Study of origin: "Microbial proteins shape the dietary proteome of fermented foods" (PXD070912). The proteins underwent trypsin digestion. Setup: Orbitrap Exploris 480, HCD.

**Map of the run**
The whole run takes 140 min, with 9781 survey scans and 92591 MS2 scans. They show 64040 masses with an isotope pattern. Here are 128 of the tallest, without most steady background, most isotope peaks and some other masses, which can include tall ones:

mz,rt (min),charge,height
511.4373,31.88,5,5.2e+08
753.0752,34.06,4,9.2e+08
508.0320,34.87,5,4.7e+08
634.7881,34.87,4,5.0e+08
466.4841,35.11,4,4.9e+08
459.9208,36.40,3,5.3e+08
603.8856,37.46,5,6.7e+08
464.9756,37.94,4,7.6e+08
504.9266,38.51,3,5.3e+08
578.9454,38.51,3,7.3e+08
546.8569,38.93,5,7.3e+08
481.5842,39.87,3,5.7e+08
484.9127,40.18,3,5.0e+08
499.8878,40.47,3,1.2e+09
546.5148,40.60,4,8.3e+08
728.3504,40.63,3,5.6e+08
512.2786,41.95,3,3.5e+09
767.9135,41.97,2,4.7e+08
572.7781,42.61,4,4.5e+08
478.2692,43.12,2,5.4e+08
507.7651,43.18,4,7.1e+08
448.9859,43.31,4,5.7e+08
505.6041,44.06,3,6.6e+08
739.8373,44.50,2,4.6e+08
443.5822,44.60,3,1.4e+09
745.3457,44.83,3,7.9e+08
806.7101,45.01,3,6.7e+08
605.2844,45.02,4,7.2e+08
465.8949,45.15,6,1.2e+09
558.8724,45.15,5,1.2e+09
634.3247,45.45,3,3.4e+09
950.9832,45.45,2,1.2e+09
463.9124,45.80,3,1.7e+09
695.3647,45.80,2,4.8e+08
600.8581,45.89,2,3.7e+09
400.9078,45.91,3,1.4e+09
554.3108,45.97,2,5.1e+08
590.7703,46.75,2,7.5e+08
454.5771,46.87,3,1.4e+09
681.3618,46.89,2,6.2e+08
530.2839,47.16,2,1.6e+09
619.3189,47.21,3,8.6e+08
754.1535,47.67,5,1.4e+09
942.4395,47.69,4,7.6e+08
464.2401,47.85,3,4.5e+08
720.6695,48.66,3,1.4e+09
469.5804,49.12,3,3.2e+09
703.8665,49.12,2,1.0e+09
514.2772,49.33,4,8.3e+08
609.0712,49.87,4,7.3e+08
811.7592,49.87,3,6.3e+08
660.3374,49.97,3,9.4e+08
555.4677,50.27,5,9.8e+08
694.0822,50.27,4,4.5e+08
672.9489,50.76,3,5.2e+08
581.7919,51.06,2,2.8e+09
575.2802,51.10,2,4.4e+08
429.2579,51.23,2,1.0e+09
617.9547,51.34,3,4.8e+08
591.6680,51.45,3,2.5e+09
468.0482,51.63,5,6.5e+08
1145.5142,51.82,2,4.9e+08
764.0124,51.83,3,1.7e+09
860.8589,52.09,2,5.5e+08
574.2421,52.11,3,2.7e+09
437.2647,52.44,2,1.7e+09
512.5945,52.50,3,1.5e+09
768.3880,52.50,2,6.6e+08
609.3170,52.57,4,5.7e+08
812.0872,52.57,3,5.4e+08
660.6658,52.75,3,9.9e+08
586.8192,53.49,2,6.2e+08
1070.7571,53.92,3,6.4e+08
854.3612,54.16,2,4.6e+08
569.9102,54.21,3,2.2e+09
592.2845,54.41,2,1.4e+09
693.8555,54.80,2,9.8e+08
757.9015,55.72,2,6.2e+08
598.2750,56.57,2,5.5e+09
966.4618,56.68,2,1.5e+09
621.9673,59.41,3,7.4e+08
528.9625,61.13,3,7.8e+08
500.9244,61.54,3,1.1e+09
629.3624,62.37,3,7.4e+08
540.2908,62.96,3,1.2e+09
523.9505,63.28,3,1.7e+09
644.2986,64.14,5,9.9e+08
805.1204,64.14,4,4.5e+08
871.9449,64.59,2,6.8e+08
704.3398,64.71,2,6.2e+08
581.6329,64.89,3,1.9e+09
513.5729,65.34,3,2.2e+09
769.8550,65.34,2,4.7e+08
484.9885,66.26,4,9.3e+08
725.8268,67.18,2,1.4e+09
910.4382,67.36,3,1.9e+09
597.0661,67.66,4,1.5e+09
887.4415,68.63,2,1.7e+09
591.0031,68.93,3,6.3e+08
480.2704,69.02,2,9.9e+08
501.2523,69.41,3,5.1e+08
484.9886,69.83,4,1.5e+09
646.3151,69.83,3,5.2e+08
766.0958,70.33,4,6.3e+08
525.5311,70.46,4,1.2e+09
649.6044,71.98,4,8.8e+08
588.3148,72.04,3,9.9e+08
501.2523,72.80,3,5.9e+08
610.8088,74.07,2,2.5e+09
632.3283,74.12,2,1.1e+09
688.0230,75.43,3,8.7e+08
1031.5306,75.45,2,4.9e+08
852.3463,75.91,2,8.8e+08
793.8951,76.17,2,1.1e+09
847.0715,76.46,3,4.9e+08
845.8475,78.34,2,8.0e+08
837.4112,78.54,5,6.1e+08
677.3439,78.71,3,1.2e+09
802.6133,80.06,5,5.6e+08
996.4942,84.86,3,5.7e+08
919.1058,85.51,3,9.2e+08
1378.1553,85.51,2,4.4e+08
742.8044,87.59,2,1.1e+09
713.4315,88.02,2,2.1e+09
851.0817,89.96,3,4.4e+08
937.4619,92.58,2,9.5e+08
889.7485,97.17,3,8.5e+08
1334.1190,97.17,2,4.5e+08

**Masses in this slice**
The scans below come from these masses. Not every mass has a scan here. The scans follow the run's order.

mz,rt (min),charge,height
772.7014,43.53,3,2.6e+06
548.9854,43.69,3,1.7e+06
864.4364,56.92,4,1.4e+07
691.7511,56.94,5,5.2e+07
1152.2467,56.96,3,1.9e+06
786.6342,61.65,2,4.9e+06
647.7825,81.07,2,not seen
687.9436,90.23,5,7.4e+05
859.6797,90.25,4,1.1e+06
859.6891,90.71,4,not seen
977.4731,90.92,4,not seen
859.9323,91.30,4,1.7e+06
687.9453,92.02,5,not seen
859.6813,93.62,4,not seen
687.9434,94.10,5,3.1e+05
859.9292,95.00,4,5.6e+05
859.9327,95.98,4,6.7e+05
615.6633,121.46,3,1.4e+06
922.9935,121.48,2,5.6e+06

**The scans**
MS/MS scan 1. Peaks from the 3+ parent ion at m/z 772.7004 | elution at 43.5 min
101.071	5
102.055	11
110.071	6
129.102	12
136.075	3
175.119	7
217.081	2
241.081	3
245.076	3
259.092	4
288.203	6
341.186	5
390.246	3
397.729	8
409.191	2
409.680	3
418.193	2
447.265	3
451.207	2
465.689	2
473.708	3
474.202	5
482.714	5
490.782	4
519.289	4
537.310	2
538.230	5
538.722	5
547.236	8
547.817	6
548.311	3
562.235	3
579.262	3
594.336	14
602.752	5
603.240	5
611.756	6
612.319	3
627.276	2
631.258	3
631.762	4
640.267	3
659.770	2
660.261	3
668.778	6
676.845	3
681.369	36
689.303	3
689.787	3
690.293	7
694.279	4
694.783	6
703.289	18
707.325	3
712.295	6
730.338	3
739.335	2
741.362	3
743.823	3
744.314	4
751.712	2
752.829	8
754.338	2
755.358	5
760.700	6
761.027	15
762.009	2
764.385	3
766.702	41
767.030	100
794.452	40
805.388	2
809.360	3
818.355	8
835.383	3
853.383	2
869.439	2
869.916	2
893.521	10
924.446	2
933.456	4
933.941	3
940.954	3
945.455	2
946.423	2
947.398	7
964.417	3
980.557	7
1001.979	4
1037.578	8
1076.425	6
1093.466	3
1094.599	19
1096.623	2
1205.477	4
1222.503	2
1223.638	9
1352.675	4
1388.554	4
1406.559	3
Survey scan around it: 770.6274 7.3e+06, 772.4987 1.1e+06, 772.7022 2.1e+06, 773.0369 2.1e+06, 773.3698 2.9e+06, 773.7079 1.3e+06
Call: unassigned

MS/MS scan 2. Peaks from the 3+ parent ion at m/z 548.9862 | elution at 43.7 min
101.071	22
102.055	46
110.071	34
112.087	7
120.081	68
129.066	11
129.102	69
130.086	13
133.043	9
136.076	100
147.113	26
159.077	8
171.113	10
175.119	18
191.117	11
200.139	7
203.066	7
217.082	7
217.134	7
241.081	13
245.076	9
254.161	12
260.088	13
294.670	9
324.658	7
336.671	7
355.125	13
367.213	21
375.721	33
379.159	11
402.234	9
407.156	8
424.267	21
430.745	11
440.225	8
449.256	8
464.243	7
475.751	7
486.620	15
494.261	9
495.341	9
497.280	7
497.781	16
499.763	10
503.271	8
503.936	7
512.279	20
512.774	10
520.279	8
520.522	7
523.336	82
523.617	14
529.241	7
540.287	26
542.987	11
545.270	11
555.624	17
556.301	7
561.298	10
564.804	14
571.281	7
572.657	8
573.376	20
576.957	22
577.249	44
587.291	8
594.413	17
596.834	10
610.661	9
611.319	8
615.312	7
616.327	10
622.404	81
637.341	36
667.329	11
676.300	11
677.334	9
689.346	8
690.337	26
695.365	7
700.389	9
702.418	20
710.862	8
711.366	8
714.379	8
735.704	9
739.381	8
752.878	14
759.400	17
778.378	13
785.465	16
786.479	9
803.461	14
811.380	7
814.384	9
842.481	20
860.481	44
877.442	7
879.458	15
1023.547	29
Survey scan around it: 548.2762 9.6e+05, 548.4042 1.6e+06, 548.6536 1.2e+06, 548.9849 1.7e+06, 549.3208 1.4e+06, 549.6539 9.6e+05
Call: RGPLVVYGTEGAKAVK
P(correct): 0.99
Other contenders: nothing close
Fragment ions: 102.055 (E immonium), 112.087 (R-NH3 immonium), 129.102 (y(1)-H2O), 130.086 (y(1)-NH3), 136.076 (Y immonium), 147.113 (y(1)), 402.234 (y(8)++), 424.267 (b(4)), 430.745 (y(9)++), 495.341 (a(5)), 503.271 (y(10)-H2O++), 512.279 (y(10)++), 523.336 (b(5)), 542.987 (parent-H2O+++), 556.301 (b(11)-H2O++), 573.376 (y(6)), 622.404 (b(6)), 700.389 (b(14)++), 702.418 (y(7)), 785.465 (b(7)), 803.461 (y(8)), 842.481 (b(8)), 860.481 (y(9)), 1023.547 (y(10))

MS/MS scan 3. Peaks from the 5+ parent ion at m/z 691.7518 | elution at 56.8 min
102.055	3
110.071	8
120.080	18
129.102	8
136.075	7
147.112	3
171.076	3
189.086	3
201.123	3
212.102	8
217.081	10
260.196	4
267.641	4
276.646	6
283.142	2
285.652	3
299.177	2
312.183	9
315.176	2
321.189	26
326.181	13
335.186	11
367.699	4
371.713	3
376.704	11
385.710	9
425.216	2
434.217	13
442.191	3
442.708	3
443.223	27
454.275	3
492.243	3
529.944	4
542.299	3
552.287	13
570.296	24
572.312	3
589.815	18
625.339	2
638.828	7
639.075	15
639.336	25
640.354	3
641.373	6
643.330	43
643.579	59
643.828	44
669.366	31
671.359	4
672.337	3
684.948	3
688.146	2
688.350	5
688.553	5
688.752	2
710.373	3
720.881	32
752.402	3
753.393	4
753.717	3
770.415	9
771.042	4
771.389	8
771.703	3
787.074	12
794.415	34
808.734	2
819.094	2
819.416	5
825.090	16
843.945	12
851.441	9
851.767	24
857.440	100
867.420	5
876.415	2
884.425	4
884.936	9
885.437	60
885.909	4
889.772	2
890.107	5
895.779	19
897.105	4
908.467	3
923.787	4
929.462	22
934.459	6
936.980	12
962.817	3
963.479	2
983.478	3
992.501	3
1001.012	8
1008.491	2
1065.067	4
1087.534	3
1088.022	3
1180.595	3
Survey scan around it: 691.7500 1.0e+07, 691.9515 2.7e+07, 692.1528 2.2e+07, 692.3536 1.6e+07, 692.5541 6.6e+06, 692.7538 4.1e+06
Call: TGRGPTVTDPNTEKQGEVFYVPRDENLGHLK
P(correct): 0.99
Other contenders: nothing close
Fragment ions: 102.055 (E immonium), 110.071 (H immonium), 120.080 (F immonium), 129.102 (y(1)-H2O), 136.075 (Y immonium), 147.112 (y(1)), 189.086 (int TD-CO), 201.123 (int TV), 212.102 (int PN), 217.081 (int TD), 260.196 (y(2)), 276.646 (b(6)-H2O++), 285.652 (b(6)++), 315.176 (b(3)), 326.181 (b(7)-H2O++), 335.186 (b(7)++), 376.704 (b(8)-H2O++), 385.710 (b(8)++), 434.217 (b(9)-H2O++), 442.191 (int PNTE), 443.223 (b(9)++), 454.275 (y(4)), 529.944 (y(13)+++), 542.299 (a(6)), 552.287 (b(6)-H2O), 570.296 (b(6)), 589.815 (y(10)++), 641.373 (a(7)), 669.366 (b(7)), 672.337 (b(19)+++), 688.146 (parent-H2O^5), 688.350 (parent-NH3^5), 688.553 (parent-NH3^5 13C), 688.752 (parent-NH3^5 13C2), 710.373 (y(18)+++), 720.881 (y(12)++), 752.402 (b(8)-H2O), 753.393 (y(19)+++), 770.415 (b(8)), 787.074 (y(20)+++), 794.415 (y(13)++), 825.090 (y(21)+++), 843.945 (y(14)++), 857.440 (y(22)+++), 867.420 (b(9)-H2O), 876.415 (b(17)-NH3++), 885.437 (b(9)), 895.779 (y(23)+++), 908.467 (y(15)++), 929.462 (y(24)+++), 934.459 (b(18)++), 936.980 (y(16)++), 992.501 (y(17)-NH3++), 1001.012 (y(17)++), 1065.067 (y(18)++)

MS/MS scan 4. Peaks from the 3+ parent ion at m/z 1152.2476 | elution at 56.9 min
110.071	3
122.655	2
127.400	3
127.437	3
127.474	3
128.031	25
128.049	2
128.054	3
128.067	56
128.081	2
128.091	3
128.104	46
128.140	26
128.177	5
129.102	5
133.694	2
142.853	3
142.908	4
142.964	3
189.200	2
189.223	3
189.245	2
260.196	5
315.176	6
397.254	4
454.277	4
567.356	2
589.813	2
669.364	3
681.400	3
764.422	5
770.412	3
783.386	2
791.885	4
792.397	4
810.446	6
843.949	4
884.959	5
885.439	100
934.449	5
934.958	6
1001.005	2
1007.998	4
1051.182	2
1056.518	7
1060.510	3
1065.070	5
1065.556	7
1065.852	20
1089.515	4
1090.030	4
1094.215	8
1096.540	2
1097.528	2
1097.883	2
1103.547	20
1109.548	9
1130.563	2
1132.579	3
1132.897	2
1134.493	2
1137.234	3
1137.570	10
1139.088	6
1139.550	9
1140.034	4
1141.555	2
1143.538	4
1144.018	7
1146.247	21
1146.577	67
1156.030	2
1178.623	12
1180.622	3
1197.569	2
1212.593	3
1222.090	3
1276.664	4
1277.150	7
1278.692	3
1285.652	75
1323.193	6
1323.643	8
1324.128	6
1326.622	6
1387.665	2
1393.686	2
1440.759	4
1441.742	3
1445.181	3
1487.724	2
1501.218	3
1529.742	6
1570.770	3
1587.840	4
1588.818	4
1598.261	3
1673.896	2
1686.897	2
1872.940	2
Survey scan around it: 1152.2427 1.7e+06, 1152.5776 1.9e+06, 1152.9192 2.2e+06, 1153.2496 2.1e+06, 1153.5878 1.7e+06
Same neutral mass as scan 3, at another charge and at about the same time. The peaks in common include scan 3's b(9), b(18)++, y(2), y(4), y(10)++, y(14)++, y(17)++ and y(18)++.
Call: TGRGPTVTDPNTEKQGEVFYVPRDENLGHLK
P(correct): 0.99
Other contenders: nothing close
Fragment ions: 110.071 (H immonium), 129.102 (y(1)-H2O), 260.196 (y(2)), 315.176 (b(3)), 397.254 (y(3)), 454.277 (y(4)), 567.356 (y(5)), 589.813 (y(10)++), 669.364 (b(7)), 681.400 (y(6)), 770.412 (b(8)), 783.386 (b(15)-NH3++), 791.885 (b(15)++), 810.446 (y(7)), 843.949 (y(14)++), 885.439 (b(9)), 934.449 (b(18)++), 934.958 (b(18)++ 13C), 1001.005 (y(17)++), 1007.998 (b(19)++), 1065.070 (y(18)++), 1089.515 (b(20)++), 1096.540 (b(11)), 1130.563 (b(21)-NH3++), 1146.247 (parent-H2O+++), 1146.577 (parent-NH3+++), 1178.623 (y(10)), 1197.569 (b(12)), 1276.664 (y(22)-H2O++), 1277.150 (y(22)-NH3++), 1285.652 (y(22)++), 1326.622 (b(13)), 1387.665 (b(25)++), 1393.686 (y(24)++), 1440.759 (y(12)), 1501.218 (b(27)++), 1529.742 (b(28)++), 1570.770 (y(28)++), 1587.840 (y(13)), 1598.261 (b(29)++), 1686.897 (y(14)), 1872.940 (y(16))

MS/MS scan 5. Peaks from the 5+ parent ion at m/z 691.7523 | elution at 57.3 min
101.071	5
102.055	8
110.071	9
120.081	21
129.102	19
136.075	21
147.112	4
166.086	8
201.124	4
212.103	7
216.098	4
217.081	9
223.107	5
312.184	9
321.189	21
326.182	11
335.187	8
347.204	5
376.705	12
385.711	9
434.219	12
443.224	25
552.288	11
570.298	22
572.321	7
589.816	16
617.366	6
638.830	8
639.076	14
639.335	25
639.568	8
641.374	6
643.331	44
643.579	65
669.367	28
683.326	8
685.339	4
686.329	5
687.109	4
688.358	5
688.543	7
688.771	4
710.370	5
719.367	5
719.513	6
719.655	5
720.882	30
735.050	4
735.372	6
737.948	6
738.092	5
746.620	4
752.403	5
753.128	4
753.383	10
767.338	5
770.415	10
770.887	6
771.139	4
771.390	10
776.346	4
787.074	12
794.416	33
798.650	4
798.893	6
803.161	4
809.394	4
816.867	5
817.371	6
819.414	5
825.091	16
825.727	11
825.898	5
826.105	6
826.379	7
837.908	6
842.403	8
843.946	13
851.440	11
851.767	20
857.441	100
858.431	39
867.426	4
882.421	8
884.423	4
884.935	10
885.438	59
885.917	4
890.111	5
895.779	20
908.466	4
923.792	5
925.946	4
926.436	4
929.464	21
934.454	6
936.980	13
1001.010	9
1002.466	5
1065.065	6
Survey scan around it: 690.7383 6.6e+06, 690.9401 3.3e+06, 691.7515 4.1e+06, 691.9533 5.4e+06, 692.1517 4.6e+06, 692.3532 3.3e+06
Same precursor as scan 3 and at about the same time. Recurring here: that scan's y(18)++, y(18)+++, y(19)+++, y(20)+++, y(21)+++, y(22)+++, y(23)+++ and y(24)+++.
Call: TGRGPTVTDPNTEKQGEVFYVPRDENLGHLK
P(correct): 0.99
Other contenders: nothing close
Fragment ions: 101.071 (Q immonium), 102.055 (E immonium), 110.071 (H immonium), 120.081 (F immonium), 129.102 (y(1)-H2O), 136.075 (Y immonium), 147.112 (y(1)), 201.124 (int TV), 212.103 (int PN), 216.098 (int NT), 217.081 (int TD), 326.182 (b(7)-H2O++), 335.187 (b(7)++), 376.705 (b(8)-H2O++), 385.711 (b(8)++), 434.219 (b(9)-H2O++), 443.224 (b(9)++), 552.288 (b(6)-H2O), 570.298 (b(6)), 589.816 (y(10)++), 641.374 (a(7)), 669.367 (b(7)), 688.358 (parent-NH3^5), 710.370 (y(18)+++), 720.882 (y(12)++), 752.403 (b(8)-H2O), 753.383 (y(19)+++), 770.415 (b(8)), 787.074 (y(20)+++), 794.416 (y(13)++), 825.091 (y(21)+++), 843.946 (y(14)++), 857.441 (y(22)+++), 867.426 (b(9)-H2O), 882.421 (b(24)+++), 884.935 (b(17)++), 885.438 (b(9)), 895.779 (y(23)+++), 908.466 (y(15)++), 925.946 (b(18)-NH3++), 929.464 (y(24)+++), 934.454 (b(18)++), 936.980 (y(16)++), 1001.010 (y(17)++), 1065.065 (y(18)++)

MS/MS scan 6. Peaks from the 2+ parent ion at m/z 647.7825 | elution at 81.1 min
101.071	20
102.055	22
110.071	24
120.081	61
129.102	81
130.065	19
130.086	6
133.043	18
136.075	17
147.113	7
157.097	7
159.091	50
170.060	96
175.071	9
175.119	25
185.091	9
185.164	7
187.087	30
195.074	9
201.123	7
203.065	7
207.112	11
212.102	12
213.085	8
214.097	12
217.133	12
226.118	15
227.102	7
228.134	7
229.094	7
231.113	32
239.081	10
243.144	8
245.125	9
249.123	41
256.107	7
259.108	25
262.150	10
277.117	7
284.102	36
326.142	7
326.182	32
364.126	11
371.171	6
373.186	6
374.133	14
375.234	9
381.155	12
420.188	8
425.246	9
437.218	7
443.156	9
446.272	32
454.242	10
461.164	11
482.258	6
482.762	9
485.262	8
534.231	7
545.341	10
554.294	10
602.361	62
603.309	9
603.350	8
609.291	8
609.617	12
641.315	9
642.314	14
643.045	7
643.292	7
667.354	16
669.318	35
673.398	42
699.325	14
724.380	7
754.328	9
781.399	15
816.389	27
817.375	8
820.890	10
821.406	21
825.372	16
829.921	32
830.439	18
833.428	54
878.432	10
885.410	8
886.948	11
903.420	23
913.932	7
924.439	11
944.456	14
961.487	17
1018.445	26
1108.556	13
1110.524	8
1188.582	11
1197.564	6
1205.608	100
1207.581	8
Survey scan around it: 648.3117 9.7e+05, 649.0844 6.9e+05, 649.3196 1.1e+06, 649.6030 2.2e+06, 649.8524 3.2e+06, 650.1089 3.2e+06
Call: EFDSFDEVHGL
P(correct): 0.99
Other contenders: nothing close
Fragment ions: 102.055 (a(1)), 110.071 (H immonium), 120.081 (F immonium), 249.123 (a(2)), 259.108 (b(2)-H2O), 277.117 (b(2)), 326.182 (y(3)), 374.133 (b(3)-H2O), 425.246 (y(4)), 461.164 (b(4)-H2O), 554.294 (y(5)), 669.318 (y(6)), 816.389 (y(7)), 885.410 (y(8)-H2O), 903.420 (y(8)), 1018.445 (y(9))

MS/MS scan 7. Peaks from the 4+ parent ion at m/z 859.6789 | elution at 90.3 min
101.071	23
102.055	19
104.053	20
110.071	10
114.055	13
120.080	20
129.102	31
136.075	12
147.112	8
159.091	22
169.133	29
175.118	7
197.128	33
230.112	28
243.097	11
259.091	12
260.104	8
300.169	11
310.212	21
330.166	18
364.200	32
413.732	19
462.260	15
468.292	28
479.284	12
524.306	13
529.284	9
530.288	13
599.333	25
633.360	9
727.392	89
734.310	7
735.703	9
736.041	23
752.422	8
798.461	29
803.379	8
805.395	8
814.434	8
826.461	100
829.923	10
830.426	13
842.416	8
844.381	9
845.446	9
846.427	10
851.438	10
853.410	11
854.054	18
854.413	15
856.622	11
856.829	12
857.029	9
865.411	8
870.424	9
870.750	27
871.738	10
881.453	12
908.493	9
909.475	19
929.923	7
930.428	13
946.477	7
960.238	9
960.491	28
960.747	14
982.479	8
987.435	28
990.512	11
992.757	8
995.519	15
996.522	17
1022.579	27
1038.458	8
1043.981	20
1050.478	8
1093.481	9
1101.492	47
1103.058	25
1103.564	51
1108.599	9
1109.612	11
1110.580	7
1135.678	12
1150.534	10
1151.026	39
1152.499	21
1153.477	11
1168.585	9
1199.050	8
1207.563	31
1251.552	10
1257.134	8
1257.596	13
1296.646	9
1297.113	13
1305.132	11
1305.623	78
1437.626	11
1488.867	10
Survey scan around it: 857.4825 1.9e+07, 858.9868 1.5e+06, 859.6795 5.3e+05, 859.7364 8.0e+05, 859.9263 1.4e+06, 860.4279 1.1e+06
Call: RTPLMQVPVLVDLN[Deamidated]GNHLWVNC[Carbamidomethyl]EQHYSSK
P(correct): 0.95
Other contenders: nothing close
Fragment ions: 101.071 (Q immonium), 102.055 (E immonium), 104.053 (M immonium), 110.071 (H immonium), 129.102 (y(1)-H2O), 136.075 (Y immonium), 147.112 (y(1)), 159.091 (W immonium), 169.133 (int VP-CO), 197.128 (int VP), 260.104 (int MQ), 300.169 (b(5)++), 310.212 (int PVL), 364.200 (b(6)++), 413.732 (b(7)++), 462.260 (b(8)++), 468.292 (b(4)), 524.306 (int PVLVD), 599.333 (b(5)), 727.392 (b(6)), 798.461 (a(7)), 826.461 (b(7)), 844.381 (y(13)++), 870.750 (y(22)+++), 929.923 (y(15)++), 930.428 (y(15)++ 13C), 946.477 (y(24)+++), 987.435 (y(16)++), 1022.579 (b(9)), 1043.981 (y(17)++), 1101.492 (y(18)++), 1135.678 (b(10)), 1151.026 (y(19)++), 1199.050 (y(20)-NH3++), 1207.563 (y(20)++), 1251.552 (y(10)), 1297.113 (y(22)-NH3++), 1305.623 (y(22)++), 1437.626 (y(11))

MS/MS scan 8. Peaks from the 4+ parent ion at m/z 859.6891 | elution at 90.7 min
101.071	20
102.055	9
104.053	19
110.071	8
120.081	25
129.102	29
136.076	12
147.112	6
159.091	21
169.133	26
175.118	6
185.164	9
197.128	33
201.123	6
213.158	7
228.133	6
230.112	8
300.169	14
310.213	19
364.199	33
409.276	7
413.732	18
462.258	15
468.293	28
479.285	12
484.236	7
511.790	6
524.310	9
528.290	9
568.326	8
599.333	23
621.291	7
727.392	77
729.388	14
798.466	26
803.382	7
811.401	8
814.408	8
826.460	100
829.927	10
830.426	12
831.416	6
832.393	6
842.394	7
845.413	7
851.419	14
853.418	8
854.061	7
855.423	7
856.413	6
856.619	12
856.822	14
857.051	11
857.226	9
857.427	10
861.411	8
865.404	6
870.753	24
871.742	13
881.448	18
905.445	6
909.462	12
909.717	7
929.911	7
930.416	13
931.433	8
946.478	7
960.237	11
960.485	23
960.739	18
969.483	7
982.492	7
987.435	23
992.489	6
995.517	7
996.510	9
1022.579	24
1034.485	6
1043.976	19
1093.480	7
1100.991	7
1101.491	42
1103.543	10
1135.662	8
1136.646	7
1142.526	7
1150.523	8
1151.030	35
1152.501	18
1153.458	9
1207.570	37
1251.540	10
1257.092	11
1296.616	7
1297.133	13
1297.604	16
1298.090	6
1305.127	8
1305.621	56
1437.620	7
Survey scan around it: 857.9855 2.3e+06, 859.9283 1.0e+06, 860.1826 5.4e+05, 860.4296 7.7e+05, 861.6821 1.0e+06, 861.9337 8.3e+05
The same precursor as scan 7 and at about the same time. The peaks in common include that scan's y(15)++, y(16)++, y(17)++, y(18)++, y(19)++, y(20)++, y(22)++ and y(22)+++.
Call: RTPLMQVPVLVDLN[Deamidated]GNHLWVNC[Carbamidomethyl]EQHYSSK
P(correct): 0.75
Other contenders: RTPLMQVPVLVDLNGN[Deamidated]HLWVNC[Carbamidomethyl]EQHYSSK (0.10); RTPLMQVPVLVDLNGNHLWVNC[Carbamidomethyl]EQHYSSK at M+1 (0.05)
Fragment ions for the leading candidate: 101.071 (Q immonium), 102.055 (E immonium), 104.053 (M immonium), 110.071 (H immonium), 129.102 (y(1)-H2O), 136.076 (Y immonium), 147.112 (y(1)), 159.091 (W immonium), 169.133 (int VP-CO), 185.164 (int VL-CO), 197.128 (int VP), 213.158 (int VL), 228.133 (int QV), 300.169 (b(5)++), 310.213 (int PVL), 364.199 (b(6)++), 413.732 (b(7)++), 462.258 (b(8)++), 468.293 (b(4)), 484.236 (y(4)), 511.790 (b(9)++), 524.310 (int PVLVD), 568.326 (b(10)++), 599.333 (b(5)), 621.291 (y(5)), 727.392 (b(6)), 798.466 (a(7)), 826.460 (b(7)), 855.423 (parent-NH3++++), 870.753 (y(22)+++), 929.911 (y(15)++), 930.416 (y(15)++ 13C), 987.435 (y(16)++), 1022.579 (b(9)), 1043.976 (y(17)++), 1101.491 (y(18)++), 1135.662 (b(10)), 1142.526 (y(19)-NH3++), 1151.030 (y(19)++), 1207.570 (y(20)++), 1251.540 (y(10)), 1257.092 (y(21)++), 1296.616 (y(22)-H2O++), 1297.133 (y(22)-NH3++), 1305.621 (y(22)++), 1437.620 (y(11))

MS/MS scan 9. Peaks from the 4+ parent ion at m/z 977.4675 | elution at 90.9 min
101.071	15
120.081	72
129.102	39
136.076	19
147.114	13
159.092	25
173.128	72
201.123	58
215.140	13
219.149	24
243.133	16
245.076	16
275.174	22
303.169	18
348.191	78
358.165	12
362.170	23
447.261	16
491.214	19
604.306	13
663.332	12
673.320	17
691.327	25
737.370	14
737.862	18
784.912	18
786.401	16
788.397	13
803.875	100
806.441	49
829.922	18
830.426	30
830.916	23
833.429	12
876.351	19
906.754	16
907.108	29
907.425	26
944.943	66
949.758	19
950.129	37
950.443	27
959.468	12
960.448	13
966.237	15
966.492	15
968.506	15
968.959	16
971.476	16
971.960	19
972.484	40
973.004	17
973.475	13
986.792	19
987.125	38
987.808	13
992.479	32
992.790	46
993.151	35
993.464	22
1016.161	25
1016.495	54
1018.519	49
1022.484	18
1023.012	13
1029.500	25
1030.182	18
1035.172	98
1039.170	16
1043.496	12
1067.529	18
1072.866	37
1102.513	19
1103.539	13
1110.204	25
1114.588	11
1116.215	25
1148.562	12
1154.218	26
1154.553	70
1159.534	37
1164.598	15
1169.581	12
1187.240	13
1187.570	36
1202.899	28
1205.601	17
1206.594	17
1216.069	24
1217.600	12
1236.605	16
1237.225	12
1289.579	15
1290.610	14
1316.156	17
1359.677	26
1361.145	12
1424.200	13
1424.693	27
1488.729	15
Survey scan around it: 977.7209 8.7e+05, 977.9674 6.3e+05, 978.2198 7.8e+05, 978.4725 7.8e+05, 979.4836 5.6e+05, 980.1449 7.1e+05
Call: SIFVDELGAQESSLLNC[Carbamidomethyl]TPKEDFGGGHPDPNLTYAK
P(correct): 0.90
Other contenders: nothing close
Fragment ions: 101.071 (Q immonium), 120.081 (F immonium), 129.102 (y(1)-H2O), 136.076 (Y immonium), 147.114 (y(1)), 173.128 (a(2)), 201.123 (b(2)), 348.191 (b(3)), 358.165 (int DEL), 362.170 (int FVD), 447.261 (b(4)), 491.214 (int FVDE), 673.320 (b(6)-H2O), 691.327 (b(6)), 737.370 (y(14)++), 786.401 (b(7)-H2O), 806.441 (y(7)), 906.754 (y(25)+++), 971.960 (y(18)++), 992.479 (y(27)+++), 1016.161 (y(28)+++), 1016.495 (y(28)+++ 13C), 1018.519 (y(9)), 1022.484 (y(19)++), 1035.172 (y(29)+++), 1043.496 (b(10)-NH3), 1072.866 (y(30)+++), 1102.513 (y(20)++), 1154.218 (y(32)+++), 1154.553 (y(32)+++ 13C), 1159.534 (y(21)++), 1187.240 (y(33)+++), 1187.570 (y(33)+++ 13C), 1216.069 (y(22)++), 1217.600 (b(22)++)

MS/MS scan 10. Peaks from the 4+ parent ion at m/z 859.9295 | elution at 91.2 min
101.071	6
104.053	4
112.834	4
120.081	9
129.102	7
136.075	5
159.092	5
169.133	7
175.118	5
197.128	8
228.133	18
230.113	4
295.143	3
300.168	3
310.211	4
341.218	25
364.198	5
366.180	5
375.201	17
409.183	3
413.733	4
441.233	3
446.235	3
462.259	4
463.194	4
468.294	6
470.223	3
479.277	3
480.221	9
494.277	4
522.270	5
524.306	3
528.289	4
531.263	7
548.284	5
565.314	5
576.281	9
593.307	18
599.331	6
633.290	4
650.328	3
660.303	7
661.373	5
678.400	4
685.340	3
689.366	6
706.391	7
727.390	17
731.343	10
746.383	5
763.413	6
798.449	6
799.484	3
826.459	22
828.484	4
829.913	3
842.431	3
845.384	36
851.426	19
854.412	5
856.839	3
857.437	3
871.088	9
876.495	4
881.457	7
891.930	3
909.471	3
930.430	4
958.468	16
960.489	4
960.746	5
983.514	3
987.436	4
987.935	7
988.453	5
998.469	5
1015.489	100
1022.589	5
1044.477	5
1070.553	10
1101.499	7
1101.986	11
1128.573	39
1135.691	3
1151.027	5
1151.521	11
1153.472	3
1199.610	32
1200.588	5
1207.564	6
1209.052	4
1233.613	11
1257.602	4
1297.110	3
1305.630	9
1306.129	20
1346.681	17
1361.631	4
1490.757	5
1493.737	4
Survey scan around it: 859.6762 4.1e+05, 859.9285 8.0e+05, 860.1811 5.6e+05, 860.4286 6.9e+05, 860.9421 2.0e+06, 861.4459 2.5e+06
Call: RTPLMQVPVLVDLN[Deamidated]GNHLWVN[Deamidated]C[Carbamidomethyl]EQHYSSK
P(correct): 0.35
Other contenders: RTPLMQVPVLVDLNGNHLWVN[Deamidated]C[Carbamidomethyl]EQHYSSK at M+1 (0.20); RTPLMQVPVLVDLN[Deamidated]GNHLWVNC[Carbamidomethyl]EQ[Deamidated]HYSSK (0.10); RTPLMQVPVLVDLN[Deamidated]GN[Deamidated]HLWVNC[Carbamidomethyl]EQHYSSK (0.10)
Fragment ions for the leading candidate: 101.071 (Q immonium), 104.053 (M immonium), 129.102 (y(1)-H2O), 136.075 (Y immonium), 159.092 (W immonium), 300.168 (b(5)++), 364.198 (b(6)++), 366.180 (y(6)-H2O++), 413.733 (b(7)++), 462.259 (b(8)++), 468.294 (b(4)), 599.331 (b(5)), 727.390 (b(6)), 731.343 (y(6)-H2O), 826.459 (b(7)), 871.088 (y(22)+++), 930.430 (y(15)++), 987.935 (y(16)++), 1022.589 (b(9)), 1044.477 (y(17)++), 1101.986 (y(18)++), 1135.691 (b(10)), 1151.521 (y(19)++), 1153.472 (y(9)), 1257.602 (y(21)++), 1297.110 (y(22)-H2O++), 1306.129 (y(22)++)

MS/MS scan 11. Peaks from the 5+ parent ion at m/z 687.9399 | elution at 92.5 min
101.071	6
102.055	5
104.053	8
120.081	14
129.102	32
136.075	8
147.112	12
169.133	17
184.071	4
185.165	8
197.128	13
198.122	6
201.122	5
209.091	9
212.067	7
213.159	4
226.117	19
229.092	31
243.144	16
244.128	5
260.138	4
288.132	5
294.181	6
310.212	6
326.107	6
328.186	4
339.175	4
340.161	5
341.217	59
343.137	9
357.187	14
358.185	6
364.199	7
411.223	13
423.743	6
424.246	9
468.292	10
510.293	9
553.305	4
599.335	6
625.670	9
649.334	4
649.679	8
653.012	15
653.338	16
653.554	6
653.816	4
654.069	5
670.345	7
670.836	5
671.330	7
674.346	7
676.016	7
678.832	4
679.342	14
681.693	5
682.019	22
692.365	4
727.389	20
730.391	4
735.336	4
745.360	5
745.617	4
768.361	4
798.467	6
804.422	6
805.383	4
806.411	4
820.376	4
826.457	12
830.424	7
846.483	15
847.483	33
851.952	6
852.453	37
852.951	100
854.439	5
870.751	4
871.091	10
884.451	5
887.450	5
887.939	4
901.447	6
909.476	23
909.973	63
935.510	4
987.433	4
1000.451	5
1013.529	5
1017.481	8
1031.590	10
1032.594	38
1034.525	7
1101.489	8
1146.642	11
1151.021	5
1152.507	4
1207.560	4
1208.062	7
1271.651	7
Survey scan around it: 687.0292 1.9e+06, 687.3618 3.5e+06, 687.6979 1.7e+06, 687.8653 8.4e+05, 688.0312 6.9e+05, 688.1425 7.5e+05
Call: RTPLMQVPVLVDLN[Deamidated]GNHLWVNC[Carbamidomethyl]EQHYSSK
P(correct): 0.35
Other contenders: RTPLMQVPVLVDLNGN[Deamidated]HLWVNC[Carbamidomethyl]EQHYSSK (0.05); RTPLMQVPVLVDLNGNHLWVN[Deamidated]C[Carbamidomethyl]EQHYSSK (0.05)
Fragment ions for the leading candidate: 101.071 (Q immonium), 102.055 (E immonium), 104.053 (M immonium), 129.102 (y(1)-H2O), 136.075 (Y immonium), 147.112 (y(1)), 364.199 (b(6)++), 468.292 (b(4)), 599.335 (b(5)), 727.389 (b(6)), 798.467 (a(7)), 805.383 (y(20)+++), 826.457 (b(7)), 870.751 (y(22)+++), 871.091 (y(22)+++ 13C), 987.433 (y(16)++), 1101.489 (y(18)++), 1151.021 (y(19)++), 1207.560 (y(20)++), 1208.062 (y(20)++ 13C)

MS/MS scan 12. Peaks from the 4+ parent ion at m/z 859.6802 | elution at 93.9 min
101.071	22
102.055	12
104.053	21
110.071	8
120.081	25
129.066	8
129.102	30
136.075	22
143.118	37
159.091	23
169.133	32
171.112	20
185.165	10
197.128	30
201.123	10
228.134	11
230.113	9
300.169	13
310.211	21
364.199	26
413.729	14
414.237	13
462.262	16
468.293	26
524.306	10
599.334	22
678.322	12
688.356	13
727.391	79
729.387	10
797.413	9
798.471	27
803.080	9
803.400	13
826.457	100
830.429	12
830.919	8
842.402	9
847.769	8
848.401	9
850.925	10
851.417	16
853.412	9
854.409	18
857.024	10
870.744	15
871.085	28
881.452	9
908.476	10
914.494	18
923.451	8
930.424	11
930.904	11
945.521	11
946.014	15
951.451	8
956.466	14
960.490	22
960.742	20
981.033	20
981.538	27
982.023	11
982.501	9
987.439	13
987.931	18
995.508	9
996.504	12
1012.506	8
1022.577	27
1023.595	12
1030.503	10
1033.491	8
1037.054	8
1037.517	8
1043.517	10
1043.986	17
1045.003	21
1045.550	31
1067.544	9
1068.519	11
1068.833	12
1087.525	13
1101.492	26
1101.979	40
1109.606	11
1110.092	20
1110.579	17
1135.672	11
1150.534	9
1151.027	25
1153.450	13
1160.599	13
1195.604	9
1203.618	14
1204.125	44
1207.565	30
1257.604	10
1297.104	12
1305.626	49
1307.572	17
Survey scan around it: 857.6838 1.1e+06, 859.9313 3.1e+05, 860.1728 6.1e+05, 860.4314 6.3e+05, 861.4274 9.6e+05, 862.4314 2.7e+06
Call: RTPLMQVPVLVDLNGNHLWVN[Deamidated]C[Carbamidomethyl]EQHYSSK
P(correct): 0.45
Other contenders: RTPLMQVPVLVDLNGNHLWVNC[Carbamidomethyl]EQ[Deamidated]HYSSK (0.20); RTPLMQVPVLVDLN[Deamidated]GNHLWVNC[Carbamidomethyl]EQHYSSK (0.10); RTPLMQVPVLVDLNGN[Deamidated]HLWVNC[Carbamidomethyl]EQHYSSK (0.05)
Fragment ions for the leading candidate: 101.071 (Q immonium), 102.055 (E immonium), 104.053 (M immonium), 110.071 (H immonium), 129.102 (y(1)-H2O), 136.075 (Y immonium), 159.091 (W immonium), 300.169 (b(5)++), 310.211 (int PVL), 364.199 (b(6)++), 413.729 (b(7)++), 462.262 (b(8)++), 468.293 (b(4)), 524.306 (int PVLVD), 599.334 (b(5)), 727.391 (b(6)), 798.471 (a(7)), 826.457 (b(7)), 870.744 (y(22)+++), 871.085 (y(22)+++ 13C), 930.424 (y(15)++), 987.439 (y(16)++), 1022.577 (b(9)), 1043.986 (y(17)++), 1101.492 (y(18)++), 1135.672 (b(10)), 1151.027 (y(19)++), 1153.450 (y(9)), 1207.565 (y(20)++), 1297.104 (y(22)-NH3++), 1305.626 (y(22)++)

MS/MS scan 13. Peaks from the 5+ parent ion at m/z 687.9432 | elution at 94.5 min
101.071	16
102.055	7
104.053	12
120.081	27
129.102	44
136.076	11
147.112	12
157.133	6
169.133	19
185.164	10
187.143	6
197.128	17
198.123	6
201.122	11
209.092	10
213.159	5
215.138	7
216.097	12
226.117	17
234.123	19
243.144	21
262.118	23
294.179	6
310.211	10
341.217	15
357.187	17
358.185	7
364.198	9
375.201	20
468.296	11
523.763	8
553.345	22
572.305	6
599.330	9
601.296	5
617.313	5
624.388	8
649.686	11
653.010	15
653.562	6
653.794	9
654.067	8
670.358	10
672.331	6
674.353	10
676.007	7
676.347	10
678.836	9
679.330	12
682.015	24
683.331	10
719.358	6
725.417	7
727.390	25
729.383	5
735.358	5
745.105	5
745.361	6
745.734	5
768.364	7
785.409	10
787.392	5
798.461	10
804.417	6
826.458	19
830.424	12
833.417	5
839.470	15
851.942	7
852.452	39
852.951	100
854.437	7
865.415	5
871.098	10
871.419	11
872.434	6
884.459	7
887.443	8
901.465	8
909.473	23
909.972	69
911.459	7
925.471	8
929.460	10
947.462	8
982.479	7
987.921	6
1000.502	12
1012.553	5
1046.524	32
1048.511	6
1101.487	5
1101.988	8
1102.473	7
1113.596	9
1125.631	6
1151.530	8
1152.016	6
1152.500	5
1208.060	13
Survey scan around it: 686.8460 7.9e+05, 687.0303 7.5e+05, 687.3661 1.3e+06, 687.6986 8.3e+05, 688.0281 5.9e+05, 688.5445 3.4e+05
Call: RTPLMQVPVLVDLN[Deamidated]GNHLWVNC[Carbamidomethyl]EQHYSSK
P(correct): 0.30
Other contenders: RTPLMQVPVLVDLNGN[Deamidated]HLWVNC[Carbamidomethyl]EQHYSSK (0.05)
Fragment ions for the leading candidate: 101.071 (Q immonium), 102.055 (E immonium), 104.053 (M immonium), 129.102 (y(1)-H2O), 136.076 (Y immonium), 147.112 (y(1)), 364.198 (b(6)++), 468.296 (b(4)), 599.330 (b(5)), 727.390 (b(6)), 798.461 (a(7)), 826.458 (b(7)), 1101.487 (y(18)++), 1101.988 (y(18)++ 13C)

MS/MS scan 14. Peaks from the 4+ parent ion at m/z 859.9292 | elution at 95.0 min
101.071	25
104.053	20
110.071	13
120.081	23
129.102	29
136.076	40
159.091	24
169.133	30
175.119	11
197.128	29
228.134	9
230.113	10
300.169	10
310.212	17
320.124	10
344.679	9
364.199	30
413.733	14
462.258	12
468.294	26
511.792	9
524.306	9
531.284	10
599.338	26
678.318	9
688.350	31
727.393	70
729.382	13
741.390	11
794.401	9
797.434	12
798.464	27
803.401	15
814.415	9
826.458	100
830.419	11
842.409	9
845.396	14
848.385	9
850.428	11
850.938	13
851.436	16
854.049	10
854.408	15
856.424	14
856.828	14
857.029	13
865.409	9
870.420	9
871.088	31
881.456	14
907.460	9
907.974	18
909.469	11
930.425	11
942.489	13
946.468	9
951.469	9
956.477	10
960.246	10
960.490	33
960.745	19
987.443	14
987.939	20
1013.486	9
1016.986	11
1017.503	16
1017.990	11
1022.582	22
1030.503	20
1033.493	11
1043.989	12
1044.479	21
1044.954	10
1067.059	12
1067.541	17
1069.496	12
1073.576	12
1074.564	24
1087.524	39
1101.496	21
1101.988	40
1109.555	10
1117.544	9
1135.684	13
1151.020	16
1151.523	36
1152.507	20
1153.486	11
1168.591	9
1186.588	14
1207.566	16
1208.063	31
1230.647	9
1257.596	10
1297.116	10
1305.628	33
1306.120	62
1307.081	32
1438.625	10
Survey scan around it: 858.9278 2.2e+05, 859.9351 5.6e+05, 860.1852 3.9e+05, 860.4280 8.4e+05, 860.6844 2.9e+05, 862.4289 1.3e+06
Call: RTPLMQVPVLVDLN[Deamidated]GNHLWVN[Deamidated]C[Carbamidomethyl]EQHYSSK
P(correct): 0.40
Other contenders: RTPLMQVPVLVDLN[Deamidated]GNHLWVNC[Carbamidomethyl]EQ[Deamidated]HYSSK (0.20); RTPLMQVPVLVDLN[Deamidated]GN[Deamidated]HLWVNC[Carbamidomethyl]EQHYSSK (0.10); RTPLMQVPVLVDLNGNHLWVN[Deamidated]C[Carbamidomethyl]EQHYSSK at M+1 (0.10)
Fragment ions for the leading candidate: 101.071 (Q immonium), 104.053 (M immonium), 110.071 (H immonium), 129.102 (y(1)-H2O), 136.076 (Y immonium), 159.091 (W immonium), 300.169 (b(5)++), 310.212 (int PVL), 364.199 (b(6)++), 413.733 (b(7)++), 462.258 (b(8)++), 468.294 (b(4)), 511.792 (b(9)++), 599.338 (b(5)), 727.393 (b(6)), 798.464 (a(7)), 826.458 (b(7)), 871.088 (y(22)+++), 930.425 (y(15)++), 987.939 (y(16)++), 1022.582 (b(9)), 1044.479 (y(17)++), 1101.988 (y(18)++), 1135.684 (b(10)), 1151.523 (y(19)++), 1153.486 (y(9)), 1208.063 (y(20)++), 1257.596 (y(21)++), 1297.116 (y(22)-H2O++), 1306.120 (y(22)++), 1438.625 (y(11))

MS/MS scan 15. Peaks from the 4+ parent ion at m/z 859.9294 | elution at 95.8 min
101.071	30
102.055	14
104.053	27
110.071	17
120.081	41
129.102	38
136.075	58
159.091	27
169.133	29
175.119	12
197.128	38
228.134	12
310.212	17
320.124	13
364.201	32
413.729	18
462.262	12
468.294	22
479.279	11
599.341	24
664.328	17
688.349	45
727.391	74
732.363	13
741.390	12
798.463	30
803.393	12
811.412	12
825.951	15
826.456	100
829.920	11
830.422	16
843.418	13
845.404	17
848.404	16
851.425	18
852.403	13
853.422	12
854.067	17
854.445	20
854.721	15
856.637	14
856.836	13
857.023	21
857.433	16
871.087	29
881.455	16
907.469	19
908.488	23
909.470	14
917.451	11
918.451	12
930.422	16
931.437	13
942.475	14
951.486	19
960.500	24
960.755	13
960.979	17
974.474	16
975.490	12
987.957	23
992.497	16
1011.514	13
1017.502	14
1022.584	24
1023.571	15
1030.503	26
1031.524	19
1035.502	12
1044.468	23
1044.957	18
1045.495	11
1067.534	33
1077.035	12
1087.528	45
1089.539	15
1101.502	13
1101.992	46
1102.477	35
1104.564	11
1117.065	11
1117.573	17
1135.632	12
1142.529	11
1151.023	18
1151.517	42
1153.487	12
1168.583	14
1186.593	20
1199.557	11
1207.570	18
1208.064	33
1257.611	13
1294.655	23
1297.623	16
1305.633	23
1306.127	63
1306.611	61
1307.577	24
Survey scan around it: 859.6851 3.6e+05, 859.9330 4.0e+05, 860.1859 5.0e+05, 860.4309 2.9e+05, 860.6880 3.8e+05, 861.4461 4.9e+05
Call: RTPLMQVPVLVDLN[Deamidated]GN[Deamidated]HLWVNC[Carbamidomethyl]EQHYSSK
P(correct): 0.35
Other contenders: RTPLMQVPVLVDLN[Deamidated]GNHLWVN[Deamidated]C[Carbamidomethyl]EQHYSSK (0.20); RTPLMQVPVLVDLN[Deamidated]GNHLWVNC[Carbamidomethyl]EQ[Deamidated]HYSSK (0.10); RTPLMQVPVLVDLN[Deamidated]GNHLWVNC[Carbamidomethyl]EQHYSSK at M+1 (0.05)
Fragment ions for the leading candidate: 101.071 (Q immonium), 102.055 (E immonium), 104.053 (M immonium), 110.071 (H immonium), 129.102 (y(1)-H2O), 136.075 (Y immonium), 159.091 (W immonium), 310.212 (int PVL), 364.201 (b(6)++), 413.729 (b(7)++), 462.262 (b(8)++), 468.294 (b(4)), 599.341 (b(5)), 727.391 (b(6)), 826.456 (b(7)), 871.087 (y(22)+++), 930.422 (y(15)++), 1022.584 (b(9)), 1044.468 (y(17)++), 1101.992 (y(18)++), 1142.529 (y(19)-H2O++), 1151.517 (y(19)++), 1199.557 (y(20)-NH3++), 1208.064 (y(20)++), 1257.611 (y(21)++), 1297.623 (y(22)-NH3++), 1306.127 (y(22)++)

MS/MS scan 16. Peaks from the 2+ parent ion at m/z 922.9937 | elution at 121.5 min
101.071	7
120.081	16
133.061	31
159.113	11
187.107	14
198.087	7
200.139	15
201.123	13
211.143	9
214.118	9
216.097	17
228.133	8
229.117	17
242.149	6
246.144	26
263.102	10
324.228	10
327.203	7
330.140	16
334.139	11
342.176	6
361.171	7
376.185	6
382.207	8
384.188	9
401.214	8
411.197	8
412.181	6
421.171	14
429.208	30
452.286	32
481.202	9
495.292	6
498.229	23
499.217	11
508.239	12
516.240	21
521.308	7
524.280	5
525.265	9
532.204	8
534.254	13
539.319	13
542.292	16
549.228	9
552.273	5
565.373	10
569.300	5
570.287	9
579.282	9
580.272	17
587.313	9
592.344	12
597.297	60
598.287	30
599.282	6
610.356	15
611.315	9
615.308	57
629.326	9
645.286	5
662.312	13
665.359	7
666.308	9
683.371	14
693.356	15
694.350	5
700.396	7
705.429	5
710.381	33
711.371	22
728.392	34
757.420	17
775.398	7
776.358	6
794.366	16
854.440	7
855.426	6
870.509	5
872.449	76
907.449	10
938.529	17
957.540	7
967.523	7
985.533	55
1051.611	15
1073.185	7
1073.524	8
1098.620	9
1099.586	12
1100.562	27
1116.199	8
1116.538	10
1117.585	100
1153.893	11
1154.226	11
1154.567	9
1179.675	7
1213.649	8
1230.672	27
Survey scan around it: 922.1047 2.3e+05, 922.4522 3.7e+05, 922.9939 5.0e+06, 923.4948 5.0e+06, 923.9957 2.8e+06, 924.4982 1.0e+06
Call: SVSQNVLPLLQSAFDLN
P(correct): 0.99
Other contenders: nothing close
Fragment ions: 101.071 (Q immonium), 120.081 (F immonium), 133.061 (y(1)), 159.113 (a(2)), 187.107 (b(2)), 198.087 (int SQ-H2O), 211.143 (int LP), 214.118 (int NV), 216.097 (int SQ), 228.133 (y(2)-H2O), 229.117 (y(2)-NH3), 242.149 (int LQ), 246.144 (y(2)), 263.102 (int FD), 324.228 (int LPL), 327.203 (int NVL), 330.140 (int SQN), 334.139 (int AFD), 342.176 (int QNV), 361.171 (y(3)), 376.185 (int FDL), 384.188 (b(4)-H2O), 421.171 (int SAFD), 429.208 (int VSQN), 452.286 (int PLLQ), 498.229 (b(5)-H2O), 499.217 (b(5)-NH3), 508.239 (y(4)), 516.240 (b(5)), 539.319 (int PLLQS), 587.313 (a(6)), 597.297 (b(6)-H2O), 598.287 (b(6)-NH3), 610.356 (int PLLQSA), 615.308 (b(6)), 666.308 (y(6)), 700.396 (a(7)), 710.381 (b(7)-H2O), 711.371 (b(7)-NH3), 728.392 (b(7)), 776.358 (y(7)-H2O), 794.366 (y(7)), 907.449 (y(8)), 938.529 (b(9)), 1051.611 (b(10)), 1099.586 (y(10)-H2O), 1100.562 (y(10)-NH3), 1117.585 (y(10)), 1179.675 (b(11)), 1213.649 (y(11)-NH3), 1230.672 (y(11))

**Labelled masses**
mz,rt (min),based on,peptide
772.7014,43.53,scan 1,no label
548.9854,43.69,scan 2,RGPLVVYGTEGAKAVK
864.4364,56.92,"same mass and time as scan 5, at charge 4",TGRGPTVTDPNTEKQGEVFYVPRDENLGHLK
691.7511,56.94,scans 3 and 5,TGRGPTVTDPNTEKQGEVFYVPRDENLGHLK
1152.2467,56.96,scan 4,TGRGPTVTDPNTEKQGEVFYVPRDENLGHLK
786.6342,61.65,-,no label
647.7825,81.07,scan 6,EFDSFDEVHGL
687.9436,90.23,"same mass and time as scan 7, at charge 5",RTPLMQVPVLVDLN[Deamidated]GNHLWVNC[Carbamidomethyl]EQHYSSK
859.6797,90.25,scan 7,RTPLMQVPVLVDLN[Deamidated]GNHLWVNC[Carbamidomethyl]EQHYSSK
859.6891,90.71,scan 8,RTPLMQVPVLVDLN[Deamidated]GNHLWVNC[Carbamidomethyl]EQHYSSK (uncertain)
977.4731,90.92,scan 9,SIFVDELGAQESSLLNC[Carbamidomethyl]TPKEDFGGGHPDPNLTYAK
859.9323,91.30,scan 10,RTPLMQVPVLVDLN[Deamidated]GNHLWVN[Deamidated]C[Carbamidomethyl]EQHYSSK (only a guess)
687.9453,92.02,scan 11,RTPLMQVPVLVDLN[Deamidated]GNHLWVNC[Carbamidomethyl]EQHYSSK (only a guess)
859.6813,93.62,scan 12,RTPLMQVPVLVDLNGNHLWVN[Deamidated]C[Carbamidomethyl]EQHYSSK (only a guess)
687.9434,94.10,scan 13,RTPLMQVPVLVDLN[Deamidated]GNHLWVNC[Carbamidomethyl]EQHYSSK (only a guess)
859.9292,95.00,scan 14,RTPLMQVPVLVDLN[Deamidated]GNHLWVN[Deamidated]C[Carbamidomethyl]EQHYSSK (only a guess)
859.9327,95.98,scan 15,RTPLMQVPVLVDLN[Deamidated]GN[Deamidated]HLWVNC[Carbamidomethyl]EQHYSSK (only a guess)
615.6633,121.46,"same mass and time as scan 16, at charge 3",SVSQNVLPLLQSAFDLN
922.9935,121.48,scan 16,SVSQNVLPLLQSAFDLN